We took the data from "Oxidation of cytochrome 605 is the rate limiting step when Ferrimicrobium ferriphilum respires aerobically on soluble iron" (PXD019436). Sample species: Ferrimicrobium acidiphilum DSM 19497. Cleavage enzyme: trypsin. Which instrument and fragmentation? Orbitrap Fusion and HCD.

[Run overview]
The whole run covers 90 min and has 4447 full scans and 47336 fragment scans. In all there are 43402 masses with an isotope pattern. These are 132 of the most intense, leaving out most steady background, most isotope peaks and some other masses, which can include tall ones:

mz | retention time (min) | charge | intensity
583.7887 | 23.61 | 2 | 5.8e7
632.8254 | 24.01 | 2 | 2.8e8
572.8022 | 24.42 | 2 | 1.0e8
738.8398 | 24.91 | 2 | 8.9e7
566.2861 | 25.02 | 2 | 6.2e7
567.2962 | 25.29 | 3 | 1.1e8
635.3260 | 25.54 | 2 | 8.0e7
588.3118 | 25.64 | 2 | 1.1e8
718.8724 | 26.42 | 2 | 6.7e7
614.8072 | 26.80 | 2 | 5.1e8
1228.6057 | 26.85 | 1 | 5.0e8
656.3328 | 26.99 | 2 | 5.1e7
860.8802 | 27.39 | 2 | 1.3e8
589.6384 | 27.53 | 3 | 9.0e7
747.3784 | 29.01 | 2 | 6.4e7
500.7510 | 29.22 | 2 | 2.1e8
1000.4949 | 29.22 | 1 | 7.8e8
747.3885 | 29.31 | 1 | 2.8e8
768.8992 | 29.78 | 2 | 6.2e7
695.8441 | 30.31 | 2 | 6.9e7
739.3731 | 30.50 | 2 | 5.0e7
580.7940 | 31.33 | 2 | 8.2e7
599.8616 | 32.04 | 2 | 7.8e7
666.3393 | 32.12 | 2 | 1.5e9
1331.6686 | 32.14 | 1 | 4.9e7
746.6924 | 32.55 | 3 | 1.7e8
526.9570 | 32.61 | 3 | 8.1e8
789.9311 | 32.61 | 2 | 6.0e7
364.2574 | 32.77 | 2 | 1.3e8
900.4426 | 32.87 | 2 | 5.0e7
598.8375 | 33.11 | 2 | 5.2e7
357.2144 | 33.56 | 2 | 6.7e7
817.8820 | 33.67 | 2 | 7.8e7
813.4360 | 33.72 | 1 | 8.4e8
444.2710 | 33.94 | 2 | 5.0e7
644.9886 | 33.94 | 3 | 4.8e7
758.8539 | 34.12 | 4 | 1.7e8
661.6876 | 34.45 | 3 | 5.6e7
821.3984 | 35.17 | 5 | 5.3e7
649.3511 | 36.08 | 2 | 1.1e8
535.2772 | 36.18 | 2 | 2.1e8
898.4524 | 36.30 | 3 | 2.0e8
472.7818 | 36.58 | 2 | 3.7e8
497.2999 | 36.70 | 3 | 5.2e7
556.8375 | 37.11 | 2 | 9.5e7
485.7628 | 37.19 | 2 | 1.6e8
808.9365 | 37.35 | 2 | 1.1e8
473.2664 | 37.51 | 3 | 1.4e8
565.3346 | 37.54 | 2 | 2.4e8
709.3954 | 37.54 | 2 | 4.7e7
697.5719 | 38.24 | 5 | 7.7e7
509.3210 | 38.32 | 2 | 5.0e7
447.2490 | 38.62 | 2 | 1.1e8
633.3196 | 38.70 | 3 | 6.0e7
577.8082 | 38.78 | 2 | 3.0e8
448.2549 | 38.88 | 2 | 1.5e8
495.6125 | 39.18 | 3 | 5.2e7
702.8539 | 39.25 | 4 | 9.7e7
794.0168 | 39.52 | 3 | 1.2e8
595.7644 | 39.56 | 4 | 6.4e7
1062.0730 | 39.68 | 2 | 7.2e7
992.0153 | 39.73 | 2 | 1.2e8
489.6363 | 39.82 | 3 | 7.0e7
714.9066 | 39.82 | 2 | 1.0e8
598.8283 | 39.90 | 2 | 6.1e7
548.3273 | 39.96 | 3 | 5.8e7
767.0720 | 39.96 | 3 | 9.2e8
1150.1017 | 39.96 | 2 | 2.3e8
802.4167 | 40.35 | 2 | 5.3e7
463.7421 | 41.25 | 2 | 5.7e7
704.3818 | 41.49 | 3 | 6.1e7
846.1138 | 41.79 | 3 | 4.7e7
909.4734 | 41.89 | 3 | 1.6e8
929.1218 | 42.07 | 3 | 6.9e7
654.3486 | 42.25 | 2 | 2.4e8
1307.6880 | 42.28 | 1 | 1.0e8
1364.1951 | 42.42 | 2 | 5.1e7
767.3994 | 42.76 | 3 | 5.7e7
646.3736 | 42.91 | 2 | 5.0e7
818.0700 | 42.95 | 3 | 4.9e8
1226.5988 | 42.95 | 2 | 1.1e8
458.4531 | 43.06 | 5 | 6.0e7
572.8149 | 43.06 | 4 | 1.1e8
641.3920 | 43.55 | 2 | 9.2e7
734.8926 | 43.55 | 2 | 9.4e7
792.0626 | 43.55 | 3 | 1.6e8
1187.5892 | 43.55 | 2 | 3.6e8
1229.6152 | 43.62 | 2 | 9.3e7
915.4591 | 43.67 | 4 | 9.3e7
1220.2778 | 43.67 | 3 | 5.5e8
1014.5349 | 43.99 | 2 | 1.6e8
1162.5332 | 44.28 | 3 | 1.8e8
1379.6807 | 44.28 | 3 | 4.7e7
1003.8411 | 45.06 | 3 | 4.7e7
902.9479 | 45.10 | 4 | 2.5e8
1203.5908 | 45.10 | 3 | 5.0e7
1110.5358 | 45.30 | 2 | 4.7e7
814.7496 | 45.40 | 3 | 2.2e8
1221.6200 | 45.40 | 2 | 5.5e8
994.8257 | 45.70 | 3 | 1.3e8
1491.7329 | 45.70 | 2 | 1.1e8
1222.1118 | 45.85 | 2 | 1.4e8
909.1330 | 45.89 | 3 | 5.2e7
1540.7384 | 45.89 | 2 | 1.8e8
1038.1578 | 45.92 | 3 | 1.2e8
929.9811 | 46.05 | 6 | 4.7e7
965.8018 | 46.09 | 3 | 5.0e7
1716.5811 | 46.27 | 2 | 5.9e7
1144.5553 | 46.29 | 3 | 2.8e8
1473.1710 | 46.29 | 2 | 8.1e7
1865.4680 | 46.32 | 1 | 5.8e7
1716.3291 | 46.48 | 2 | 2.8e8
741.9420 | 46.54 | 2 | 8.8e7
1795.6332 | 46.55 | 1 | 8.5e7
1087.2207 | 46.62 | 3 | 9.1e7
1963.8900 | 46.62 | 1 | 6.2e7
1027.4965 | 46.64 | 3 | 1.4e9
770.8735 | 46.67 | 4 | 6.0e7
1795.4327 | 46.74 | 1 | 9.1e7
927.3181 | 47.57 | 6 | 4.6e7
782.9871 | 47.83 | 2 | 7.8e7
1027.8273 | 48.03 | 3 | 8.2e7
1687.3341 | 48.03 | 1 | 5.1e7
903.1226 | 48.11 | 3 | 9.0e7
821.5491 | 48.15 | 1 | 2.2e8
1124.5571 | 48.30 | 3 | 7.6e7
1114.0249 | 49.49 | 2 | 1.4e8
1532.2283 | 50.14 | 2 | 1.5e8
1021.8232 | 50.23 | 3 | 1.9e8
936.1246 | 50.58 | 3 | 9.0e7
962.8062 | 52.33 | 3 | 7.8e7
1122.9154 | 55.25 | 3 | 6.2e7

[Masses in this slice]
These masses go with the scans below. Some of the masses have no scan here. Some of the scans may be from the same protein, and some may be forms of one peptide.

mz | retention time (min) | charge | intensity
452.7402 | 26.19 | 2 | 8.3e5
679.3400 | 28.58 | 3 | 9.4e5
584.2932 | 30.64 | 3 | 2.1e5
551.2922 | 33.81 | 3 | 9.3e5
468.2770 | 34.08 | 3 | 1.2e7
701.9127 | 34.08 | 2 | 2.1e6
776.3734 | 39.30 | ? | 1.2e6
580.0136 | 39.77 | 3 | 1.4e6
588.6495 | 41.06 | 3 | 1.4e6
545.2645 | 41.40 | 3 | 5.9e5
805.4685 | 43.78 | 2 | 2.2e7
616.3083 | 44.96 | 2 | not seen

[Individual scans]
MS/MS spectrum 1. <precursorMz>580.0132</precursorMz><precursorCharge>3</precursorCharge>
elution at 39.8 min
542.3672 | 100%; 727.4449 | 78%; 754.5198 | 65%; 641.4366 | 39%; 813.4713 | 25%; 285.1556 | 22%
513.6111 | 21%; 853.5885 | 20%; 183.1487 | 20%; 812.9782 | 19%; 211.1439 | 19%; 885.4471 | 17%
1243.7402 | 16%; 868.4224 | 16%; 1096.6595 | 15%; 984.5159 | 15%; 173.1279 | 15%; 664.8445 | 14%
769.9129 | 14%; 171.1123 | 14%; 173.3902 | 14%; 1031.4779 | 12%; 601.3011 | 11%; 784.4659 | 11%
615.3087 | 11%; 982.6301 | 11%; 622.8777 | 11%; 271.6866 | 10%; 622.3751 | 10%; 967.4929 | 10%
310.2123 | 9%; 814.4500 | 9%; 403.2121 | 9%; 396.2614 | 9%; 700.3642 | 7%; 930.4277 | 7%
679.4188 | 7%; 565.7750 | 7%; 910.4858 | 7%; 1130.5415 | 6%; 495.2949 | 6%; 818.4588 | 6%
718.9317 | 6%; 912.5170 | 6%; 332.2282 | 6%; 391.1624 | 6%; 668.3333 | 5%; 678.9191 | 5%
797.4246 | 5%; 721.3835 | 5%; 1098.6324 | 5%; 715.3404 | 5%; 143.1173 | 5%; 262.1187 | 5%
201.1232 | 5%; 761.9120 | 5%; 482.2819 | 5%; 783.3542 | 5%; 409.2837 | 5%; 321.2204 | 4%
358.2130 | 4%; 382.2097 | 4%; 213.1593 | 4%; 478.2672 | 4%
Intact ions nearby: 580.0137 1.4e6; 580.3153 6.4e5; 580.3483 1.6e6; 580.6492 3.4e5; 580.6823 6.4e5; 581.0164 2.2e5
Assignments: 332.2282 y3, 542.3672 y5, 271.6866 y5²⁺, 641.4366 y6, 321.2204 y6²⁺, 754.5198 y7, 853.5885 y8, 982.6301 y9, 1243.7402 y11, 622.3751 y11²⁺, 678.9191 y12²⁺, 727.4449 y13²⁺, 784.4659 y14²⁺, 812.9782 y15²⁺, 171.1123 b2, 285.1556 b3, 382.2097 b4, 495.2949 b5, 885.4471 b8, 984.5159 b9, 718.9317 y13-NH3²⁺, 478.2672 b5-NH3, 868.4224 b8-NH3, 967.4929 b9-NH3, 143.1173 a2, 183.1487 PL-CO internal, 211.1439 PL internal, 213.1593 VI internal, 262.1187 FN internal, 310.2123 IVP internal, 358.2130 PLF internal, 391.1624 FNE internal, 396.2614 PIGK internal, 409.2837 VIVP internal, 601.3011 PLFNE internal, 700.3642 PLFNEV internal, 622.8777 y11²⁺ 13C, 679.4188 y12²⁺ 13C
Top hit: LGNPLFNEVIVPIGKK (99%)
Source protein: DUF4331 domain-containing protein (FEAC_10440, A0A0D8FVY5)
Likely co-fragmented peptide: SLPLVVVTFDQHPMR (3+), giving 201.1232 b2, 403.2121 y3, 668.3333 y5, 783.3542 y6, 930.4277 y7, 1031.4779 y8, 1130.5415 y9

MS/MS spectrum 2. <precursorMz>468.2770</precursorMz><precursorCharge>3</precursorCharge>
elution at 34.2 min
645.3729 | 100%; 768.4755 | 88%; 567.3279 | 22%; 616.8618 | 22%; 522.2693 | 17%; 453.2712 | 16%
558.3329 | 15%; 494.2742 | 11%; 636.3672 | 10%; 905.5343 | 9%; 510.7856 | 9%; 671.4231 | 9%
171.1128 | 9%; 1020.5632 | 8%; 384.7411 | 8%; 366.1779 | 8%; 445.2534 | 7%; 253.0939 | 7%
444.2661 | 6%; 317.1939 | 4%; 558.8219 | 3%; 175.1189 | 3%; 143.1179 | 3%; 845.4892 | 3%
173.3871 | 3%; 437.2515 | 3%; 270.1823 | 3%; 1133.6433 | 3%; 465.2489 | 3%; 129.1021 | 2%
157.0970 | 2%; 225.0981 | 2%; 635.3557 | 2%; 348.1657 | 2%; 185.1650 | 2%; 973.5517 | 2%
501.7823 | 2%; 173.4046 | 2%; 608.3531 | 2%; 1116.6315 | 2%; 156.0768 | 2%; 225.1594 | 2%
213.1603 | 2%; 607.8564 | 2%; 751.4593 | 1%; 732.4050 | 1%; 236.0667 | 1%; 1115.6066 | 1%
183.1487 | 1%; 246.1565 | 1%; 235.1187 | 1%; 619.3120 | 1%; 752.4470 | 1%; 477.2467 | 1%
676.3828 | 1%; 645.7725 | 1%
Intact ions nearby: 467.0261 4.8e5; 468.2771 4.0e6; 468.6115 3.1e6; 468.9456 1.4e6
Assignments: 175.1189 y1, 246.1565 y2, 317.1939 y3, 445.2534 y4, 558.3329 y5, 671.4231 y6, 768.4755 y7, 384.7411 y7²⁺, 905.5343 y8, 453.2712 y8²⁺, 1020.5632 y9, 510.7856 y9²⁺, 1133.6433 y10, 567.3279 y10²⁺, 616.8618 y11²⁺, 645.3729 y12²⁺, 171.1128 b2, 270.1823 b3, 635.3557 b6, 732.4050 b7, 845.4892 b8, 501.7823 y9-H2O²⁺, 607.8564 y11-H2O²⁺, 608.3531 y11-NH3²⁺, 636.3672 y12-H2O²⁺, 143.1179 a2, 129.1021 GV-CO internal, 157.0970 GV internal, 185.1650 VL-CO internal, 213.1603 VL internal, 225.0981 DH-CO internal, 235.1187 HP internal, 253.0939 DH internal, 366.1779 LDH internal, 465.2489 VLDH internal
Top hit: IGVLDHPLLQAAR (99%)
Source protein: 6-aminohexanoate-cyclic-dimer hydrolase (nylA1, A0A0D8FVF4)

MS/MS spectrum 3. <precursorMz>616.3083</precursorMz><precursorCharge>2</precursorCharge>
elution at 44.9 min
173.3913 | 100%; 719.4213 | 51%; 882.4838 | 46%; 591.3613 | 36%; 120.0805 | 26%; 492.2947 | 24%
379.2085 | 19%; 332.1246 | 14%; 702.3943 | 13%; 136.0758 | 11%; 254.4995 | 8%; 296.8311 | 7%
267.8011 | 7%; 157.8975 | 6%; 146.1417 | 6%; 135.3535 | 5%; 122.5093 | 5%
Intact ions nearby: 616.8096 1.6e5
Assignments: 379.2085 y3, 492.2947 y4, 591.3613 y5, 719.4213 y6, 882.4838 y7, 702.3943 y6-NH3, 332.1246 b3-H2O, 120.0805 Imm-F, 136.0758 Imm-Y
Top hit: DSFYQVIFGR (99%)
Source protein: 5,6-dimethylbenzimidazole synthase (bluB, A0A0D8FWG3)

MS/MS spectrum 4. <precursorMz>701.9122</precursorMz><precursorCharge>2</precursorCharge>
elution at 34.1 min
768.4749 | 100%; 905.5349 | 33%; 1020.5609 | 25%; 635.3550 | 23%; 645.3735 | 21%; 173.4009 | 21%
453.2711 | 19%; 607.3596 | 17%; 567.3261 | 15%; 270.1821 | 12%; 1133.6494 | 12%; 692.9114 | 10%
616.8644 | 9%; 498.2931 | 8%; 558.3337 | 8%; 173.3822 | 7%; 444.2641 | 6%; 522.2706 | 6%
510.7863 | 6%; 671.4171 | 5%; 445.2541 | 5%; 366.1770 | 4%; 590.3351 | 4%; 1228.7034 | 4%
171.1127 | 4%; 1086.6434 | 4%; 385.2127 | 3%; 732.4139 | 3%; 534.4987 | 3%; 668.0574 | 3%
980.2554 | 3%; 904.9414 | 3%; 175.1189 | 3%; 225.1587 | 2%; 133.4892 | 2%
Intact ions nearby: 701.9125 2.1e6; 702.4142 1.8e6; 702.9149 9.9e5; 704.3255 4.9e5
The same neutral mass as scan 2, in a different charge state and at about the same time. Shared peaks include scan 2's y8, y8²⁺, y9, y9²⁺, y10, y10²⁺, y11²⁺ and y12²⁺.
Assignments: 175.1189 y1, 445.2541 y4, 558.3337 y5, 671.4171 y6, 768.4749 y7, 905.5349 y8, 453.2711 y8²⁺, 1020.5609 y9, 510.7863 y9²⁺, 1133.6494 y10, 567.3261 y10²⁺, 616.8644 y11²⁺, 645.3735 y12²⁺, 171.1127 b2, 270.1821 b3, 498.2931 b5, 635.3550 b6, 732.4139 b7, 1086.6434 b10, 1228.7034 b12, 607.3596 a6, 692.9114 parent-H2O²⁺, 366.1770 LDH internal, 385.2127 GVLD internal
Top hit: IGVLDHPLLQAAR (99%)
Source protein: 6-aminohexanoate-cyclic-dimer hydrolase (nylA1, A0A0D8FVF4)

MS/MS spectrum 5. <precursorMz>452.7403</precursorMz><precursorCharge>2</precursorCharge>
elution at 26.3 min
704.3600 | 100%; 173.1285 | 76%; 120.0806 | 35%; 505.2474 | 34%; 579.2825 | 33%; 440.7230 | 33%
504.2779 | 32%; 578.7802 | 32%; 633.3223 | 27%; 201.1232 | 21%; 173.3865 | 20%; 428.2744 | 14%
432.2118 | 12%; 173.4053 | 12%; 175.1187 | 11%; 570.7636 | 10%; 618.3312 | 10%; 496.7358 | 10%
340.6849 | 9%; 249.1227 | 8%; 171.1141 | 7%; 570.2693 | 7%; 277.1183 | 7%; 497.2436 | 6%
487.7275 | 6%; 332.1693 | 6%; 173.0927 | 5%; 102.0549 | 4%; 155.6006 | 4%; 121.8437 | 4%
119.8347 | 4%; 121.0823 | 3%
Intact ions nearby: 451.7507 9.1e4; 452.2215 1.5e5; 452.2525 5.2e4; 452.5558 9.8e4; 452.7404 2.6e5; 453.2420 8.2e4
Assignments: 175.1187 y1, 504.2779 y4, 633.3223 y5, 704.3600 y6, 201.1232 b2, 173.1285 a2, 102.0549 Imm-E
Top hit: SLAESLER (98%)
Source protein: ATP synthase subunit delta (atpD2, A0A0D8FWA4)

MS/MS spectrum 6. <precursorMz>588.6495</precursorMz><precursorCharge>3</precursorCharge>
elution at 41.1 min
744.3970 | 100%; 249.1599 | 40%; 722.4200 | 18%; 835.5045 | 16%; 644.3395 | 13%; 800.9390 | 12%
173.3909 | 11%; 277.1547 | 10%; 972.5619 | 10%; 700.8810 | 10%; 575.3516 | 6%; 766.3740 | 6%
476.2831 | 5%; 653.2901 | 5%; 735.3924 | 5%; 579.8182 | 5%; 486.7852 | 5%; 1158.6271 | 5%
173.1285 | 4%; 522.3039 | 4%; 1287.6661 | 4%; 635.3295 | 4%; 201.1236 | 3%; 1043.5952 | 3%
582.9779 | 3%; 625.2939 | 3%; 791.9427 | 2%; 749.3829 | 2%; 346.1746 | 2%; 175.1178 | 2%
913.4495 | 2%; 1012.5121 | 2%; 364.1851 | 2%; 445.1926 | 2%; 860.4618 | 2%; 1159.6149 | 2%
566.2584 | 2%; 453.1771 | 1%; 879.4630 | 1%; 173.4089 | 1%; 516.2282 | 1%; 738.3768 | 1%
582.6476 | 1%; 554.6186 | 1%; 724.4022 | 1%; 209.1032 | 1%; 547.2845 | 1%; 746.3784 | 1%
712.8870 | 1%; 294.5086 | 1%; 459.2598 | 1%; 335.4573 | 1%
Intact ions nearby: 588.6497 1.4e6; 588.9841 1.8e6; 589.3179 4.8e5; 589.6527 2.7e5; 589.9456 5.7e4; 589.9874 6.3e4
Assignments: 175.1178 y1, 476.2831 y4, 575.3516 y5, 722.4200 y6, 835.5045 y7, 972.5619 y8, 486.7852 y8²⁺, 1043.5952 y9, 522.3039 y9²⁺, 1158.6271 y10, 579.8182 y10²⁺, 1287.6661 y11, 644.3395 y11²⁺, 700.8810 y12²⁺, 744.3970 y13²⁺, 800.9390 y14²⁺, 277.1547 b2, 364.1851 b3, 635.3295 y11-H2O²⁺, 735.3924 y13-H2O²⁺, 346.1746 b3-H2O, 459.2598 b4-H2O, 249.1599 a2, 582.6476 parent-H2O³⁺, 582.9779 parent-NH3³⁺, 173.1285 LS-CO internal, 201.1236 LS internal, 209.1032 AH internal, 445.1926 SIED internal
Top hit: YLSIEDAHLFVSTIR (99%)
Source protein: Ribonuclease VapC (vapC2, A0A0D8FR16)

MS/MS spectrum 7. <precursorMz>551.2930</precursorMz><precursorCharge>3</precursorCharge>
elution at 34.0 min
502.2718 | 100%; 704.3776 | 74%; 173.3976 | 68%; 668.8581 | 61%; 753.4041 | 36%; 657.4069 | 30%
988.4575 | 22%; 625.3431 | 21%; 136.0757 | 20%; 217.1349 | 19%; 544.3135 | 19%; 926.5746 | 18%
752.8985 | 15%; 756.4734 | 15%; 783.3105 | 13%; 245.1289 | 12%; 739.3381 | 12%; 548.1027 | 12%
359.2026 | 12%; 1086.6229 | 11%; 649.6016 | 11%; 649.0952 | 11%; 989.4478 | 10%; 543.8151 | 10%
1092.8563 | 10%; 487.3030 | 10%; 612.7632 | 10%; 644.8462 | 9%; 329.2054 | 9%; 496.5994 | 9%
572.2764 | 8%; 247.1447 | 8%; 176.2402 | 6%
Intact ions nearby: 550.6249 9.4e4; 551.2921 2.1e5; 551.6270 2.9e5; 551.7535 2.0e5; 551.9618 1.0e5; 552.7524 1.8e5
Assignments: 359.2026 y3, 487.3030 y4, 657.4069 y6, 329.2054 y6²⁺, 756.4734 y7, 926.5746 y9, 1086.6229 y10, 543.8151 y10²⁺, 625.3431 y11²⁺, 668.8581 y12²⁺, 704.3776 y13²⁺, 752.8985 y14²⁺, 502.2718 y14³⁺, 245.1289 b2, 783.3105 b7, 217.1349 a2, 136.0757 Imm-Y
Top hit: FPASYC[Carbamidomethyl]GLVGLKPSR (99%)
Source protein: 6-aminohexanoate-cyclic-dimer hydrolase (nylA1, A0A0D8FVF4)

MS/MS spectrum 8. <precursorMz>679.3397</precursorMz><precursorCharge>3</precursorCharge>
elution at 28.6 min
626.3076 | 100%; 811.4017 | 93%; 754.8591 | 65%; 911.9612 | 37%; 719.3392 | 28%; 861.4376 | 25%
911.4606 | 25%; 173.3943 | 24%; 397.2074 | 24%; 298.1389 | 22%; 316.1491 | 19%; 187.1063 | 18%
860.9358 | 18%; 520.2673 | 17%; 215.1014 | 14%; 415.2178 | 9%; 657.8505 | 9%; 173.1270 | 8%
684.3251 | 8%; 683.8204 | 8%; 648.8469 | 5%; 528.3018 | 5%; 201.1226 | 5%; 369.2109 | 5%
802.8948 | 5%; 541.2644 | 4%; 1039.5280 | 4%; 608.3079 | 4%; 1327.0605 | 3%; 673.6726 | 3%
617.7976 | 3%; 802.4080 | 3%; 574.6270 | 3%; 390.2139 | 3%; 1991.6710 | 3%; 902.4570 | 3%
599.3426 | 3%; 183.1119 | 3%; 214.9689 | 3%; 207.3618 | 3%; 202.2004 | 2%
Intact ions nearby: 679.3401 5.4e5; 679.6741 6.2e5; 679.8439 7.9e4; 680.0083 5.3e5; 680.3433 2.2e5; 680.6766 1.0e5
Assignments: 902.4570 y7, 1039.5280 y8, 520.2673 y8²⁺, 626.3076 y10²⁺, 683.8204 y11²⁺, 719.3392 y12²⁺, 754.8591 y13²⁺, 811.4017 y14²⁺, 860.9358 y15²⁺, 911.4606 y16²⁺, 215.1014 b2, 316.1491 b3, 415.2178 b4, 528.3018 b5, 599.3426 b6, 617.7976 y10-NH3²⁺, 802.8948 y14-NH3²⁺, 298.1389 b3-H2O, 397.2074 b4-H2O, 187.1063 a2, 673.6726 parent-NH3³⁺, 173.1270 VT-CO internal, 183.1119 VT-H2O internal, 201.1226 VT internal, 684.3251 y11²⁺ 13C, 861.4376 y15²⁺ 13C, 911.9612 y16²⁺ 13C
Top hit: DVTVLAADPDHAQ[Deamidated]EIRER (90%)
Source protein: NAD-dependent malic enzyme (FEAC_09470, A0A0D8FVD9)

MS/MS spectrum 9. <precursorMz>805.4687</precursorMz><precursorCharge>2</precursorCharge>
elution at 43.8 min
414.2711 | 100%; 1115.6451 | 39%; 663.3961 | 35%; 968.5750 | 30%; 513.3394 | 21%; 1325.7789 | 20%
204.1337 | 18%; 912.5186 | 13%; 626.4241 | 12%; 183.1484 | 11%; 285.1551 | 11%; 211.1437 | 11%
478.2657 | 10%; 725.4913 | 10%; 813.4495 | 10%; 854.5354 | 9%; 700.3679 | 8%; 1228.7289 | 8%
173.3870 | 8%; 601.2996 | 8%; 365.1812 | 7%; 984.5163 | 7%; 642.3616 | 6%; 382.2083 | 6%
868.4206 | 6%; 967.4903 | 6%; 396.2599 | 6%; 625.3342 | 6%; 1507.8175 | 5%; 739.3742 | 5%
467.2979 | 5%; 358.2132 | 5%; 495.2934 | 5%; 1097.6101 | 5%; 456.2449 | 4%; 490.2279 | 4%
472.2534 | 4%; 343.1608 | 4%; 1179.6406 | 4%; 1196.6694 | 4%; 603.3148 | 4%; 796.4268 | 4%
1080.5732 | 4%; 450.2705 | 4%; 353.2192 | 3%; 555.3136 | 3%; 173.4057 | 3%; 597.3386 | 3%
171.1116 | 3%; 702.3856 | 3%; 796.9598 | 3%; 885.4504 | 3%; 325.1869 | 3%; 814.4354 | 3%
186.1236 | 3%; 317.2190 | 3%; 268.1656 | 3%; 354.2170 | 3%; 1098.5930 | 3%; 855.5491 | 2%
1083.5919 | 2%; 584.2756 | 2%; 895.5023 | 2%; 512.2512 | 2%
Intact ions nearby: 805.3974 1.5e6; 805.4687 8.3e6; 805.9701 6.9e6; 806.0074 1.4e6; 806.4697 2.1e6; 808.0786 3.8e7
Against scan 1, the neutral mass is about 128.09 Da lighter. Shared peaks include that scan's b2, b3, b4, b5, b8 and b9. Moved by the same mass: that scan's y3 to 204.1337 (y2 here), y5 to 414.2711 (y4 here), y6 to 513.3394 (y5 here), y7 to 626.4241 (y6 here), y8 to 725.4913 (y7 here).
Assignments: 204.1337 y2, 317.2190 y3, 414.2711 y4, 513.3394 y5, 626.4241 y6, 725.4913 y7, 854.5354 y8, 968.5750 y9, 1115.6451 y10, 1228.7289 y11, 1325.7789 y12, 663.3961 y12²⁺, 171.1116 b2, 285.1551 b3, 382.2083 b4, 495.2934 b5, 642.3616 b6, 885.4504 b8, 984.5163 b9, 1097.6101 b10, 1196.6694 b11, 186.1236 y2-H2O, 396.2599 y4-H2O, 365.1812 b4-NH3, 478.2657 b5-NH3, 625.3342 b6-NH3, 739.3742 b7-NH3, 868.4206 b8-NH3, 967.4903 b9-NH3, 1080.5732 b10-NH3, 1179.6406 b11-NH3, 467.2979 a5, 796.9598 parent-NH3²⁺, 183.1484 PL-CO internal, 211.1437 PL internal, 268.1656 PIG internal, 325.1869 NPL internal, 343.1608 NEV internal, 358.2132 PLF internal, 456.2449 NEVI internal, 472.2534 NPLF internal, 490.2279 FNEV internal, 601.2996 PLFNE internal, 700.3679 PLFNEV internal
Top hit: LGNPLFNEVIVPIGK (99%)
Source protein: DUF4331 domain-containing protein (FEAC_10440, A0A0D8FVY5)

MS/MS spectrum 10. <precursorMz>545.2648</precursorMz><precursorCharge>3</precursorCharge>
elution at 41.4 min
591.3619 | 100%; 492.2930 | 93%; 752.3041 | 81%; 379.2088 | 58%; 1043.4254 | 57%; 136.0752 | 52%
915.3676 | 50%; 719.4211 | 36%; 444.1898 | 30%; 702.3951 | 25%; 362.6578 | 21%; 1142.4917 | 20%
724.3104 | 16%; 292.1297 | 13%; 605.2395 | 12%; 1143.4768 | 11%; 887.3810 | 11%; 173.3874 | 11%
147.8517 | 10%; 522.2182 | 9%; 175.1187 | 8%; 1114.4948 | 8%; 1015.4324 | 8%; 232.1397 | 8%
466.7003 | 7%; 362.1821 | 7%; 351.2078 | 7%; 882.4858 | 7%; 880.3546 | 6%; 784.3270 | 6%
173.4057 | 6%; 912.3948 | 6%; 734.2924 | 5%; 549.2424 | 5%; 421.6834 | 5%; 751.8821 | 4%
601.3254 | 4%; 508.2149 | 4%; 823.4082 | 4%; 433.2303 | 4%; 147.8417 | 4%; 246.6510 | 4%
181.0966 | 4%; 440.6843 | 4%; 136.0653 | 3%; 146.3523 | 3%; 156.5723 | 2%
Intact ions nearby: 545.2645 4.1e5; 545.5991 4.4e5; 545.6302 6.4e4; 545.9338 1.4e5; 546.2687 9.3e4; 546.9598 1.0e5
Compared with scan 3, the neutral mass is about 402.17 Da heavier. Shared peaks include that scan's y3, y4, y5, y6 and y7.
Assignments: 175.1187 y1, 232.1397 y2, 379.2088 y3, 492.2930 y4, 246.6510 y4²⁺, 591.3619 y5, 719.4211 y6, 882.4858 y7, 751.8821 y12²⁺, 605.2395 b5, 752.3041 b6, 915.3676 b7, 1043.4254 b8, 522.2182 b8²⁺, 1142.4917 b9, 362.1821 y3-NH3, 702.3951 y6-NH3, 433.2303 y7-NH3²⁺, 734.2924 b6-H2O, 724.3104 a6, 1015.4324 a8, 1114.4948 a9, 292.1297 YQ internal, 136.0752 Imm-Y
Top hit: MDRDSFYQVIFGR (99%)
Source protein: 5,6-dimethylbenzimidazole synthase (bluB, A0A0D8FWG3)

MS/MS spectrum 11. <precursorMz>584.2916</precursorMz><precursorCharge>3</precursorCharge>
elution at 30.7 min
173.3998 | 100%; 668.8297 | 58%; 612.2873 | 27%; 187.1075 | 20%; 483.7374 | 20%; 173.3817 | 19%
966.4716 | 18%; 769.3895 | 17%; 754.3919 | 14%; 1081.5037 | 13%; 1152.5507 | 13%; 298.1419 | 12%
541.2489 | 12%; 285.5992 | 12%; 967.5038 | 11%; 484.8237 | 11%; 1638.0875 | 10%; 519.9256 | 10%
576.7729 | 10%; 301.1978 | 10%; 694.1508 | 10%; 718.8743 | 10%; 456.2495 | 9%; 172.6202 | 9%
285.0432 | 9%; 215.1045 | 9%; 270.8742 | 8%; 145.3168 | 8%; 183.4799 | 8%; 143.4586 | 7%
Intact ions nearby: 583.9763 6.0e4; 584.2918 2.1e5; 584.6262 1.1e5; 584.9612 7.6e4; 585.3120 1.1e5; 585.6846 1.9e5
Against scan 8, this peptide measures about 285.14 Da lighter. The peaks in common include that scan's b2. Shifted by that mass, divided by the ion's charge: scan 8's y8 to 754.3919 (y6 here), y10²⁺ to 483.7374 (y8²⁺ here), y11²⁺ to 541.2489 (y9²⁺ here), y12²⁺ to 576.7729 (y10²⁺ here), y13²⁺ to 612.2873 (y11²⁺ here).
Assignments: 754.3919 y6, 966.4716 y8, 483.7374 y8²⁺, 1081.5037 y9, 541.2489 y9²⁺, 1152.5507 y10, 576.7729 y10²⁺, 612.2873 y11²⁺, 668.8297 y12²⁺, 215.1045 b2, 298.1419 b3-H2O, 187.1075 a2
Top hit: DVTVLAADPDHAQ[Deamidated]EIR (85%)
Source protein: NAD-dependent malic enzyme (FEAC_09470, A0A0D8FVD9)

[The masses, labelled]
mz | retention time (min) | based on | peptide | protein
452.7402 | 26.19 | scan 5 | SLAESLER | atpD2
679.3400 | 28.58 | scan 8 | DVTVLAADPDHAQ[Deamidated]EIRER | NAD-dependent malic enzyme (A0A0D8FVD9)
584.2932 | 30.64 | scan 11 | DVTVLAADPDHAQ[Deamidated]EIR | NAD-dependent malic enzyme (A0A0D8FVD9)
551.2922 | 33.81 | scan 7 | FPASYC[Carbamidomethyl]GLVGLKPSR | nylA1
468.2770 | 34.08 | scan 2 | IGVLDHPLLQAAR | nylA1
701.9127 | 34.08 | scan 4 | IGVLDHPLLQAAR | nylA1
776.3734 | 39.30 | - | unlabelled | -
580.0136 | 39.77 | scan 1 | LGNPLFNEVIVPIGKK | DUF4331 domain-containing protein (A0A0D8FVY5)
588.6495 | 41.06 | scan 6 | YLSIEDAHLFVSTIR | vapC2
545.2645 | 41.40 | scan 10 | MDRDSFYQVIFGR | bluB
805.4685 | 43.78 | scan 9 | LGNPLFNEVIVPIGK | DUF4331 domain-containing protein (A0A0D8FVY5)
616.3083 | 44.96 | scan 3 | DSFYQVIFGR | bluB

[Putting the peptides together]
- Scans 1 and 9: 2 peptides of DUF4331 domain-containing protein (FEAC_10440, A0A0D8FVY5). These scans cover residues 270-285 of its 474 residues.
- Scans 2, 4 and 7: 2 peptides of 6-aminohexanoate-cyclic-dimer hydrolase (nylA1, A0A0D8FVF4). These scans cover residues 177-191 and 258-270 of its 482 residues.
- Scans 3 and 10: 2 peptides of 5,6-dimethylbenzimidazole synthase (bluB, A0A0D8FWG3). These scans cover residues 1-13 of its 228 residues.
- Scans 8 and 11: 2 peptides of NAD-dependent malic enzyme (FEAC_09470, A0A0D8FVD9). These scans cover residues 53-70 of its 468 residues.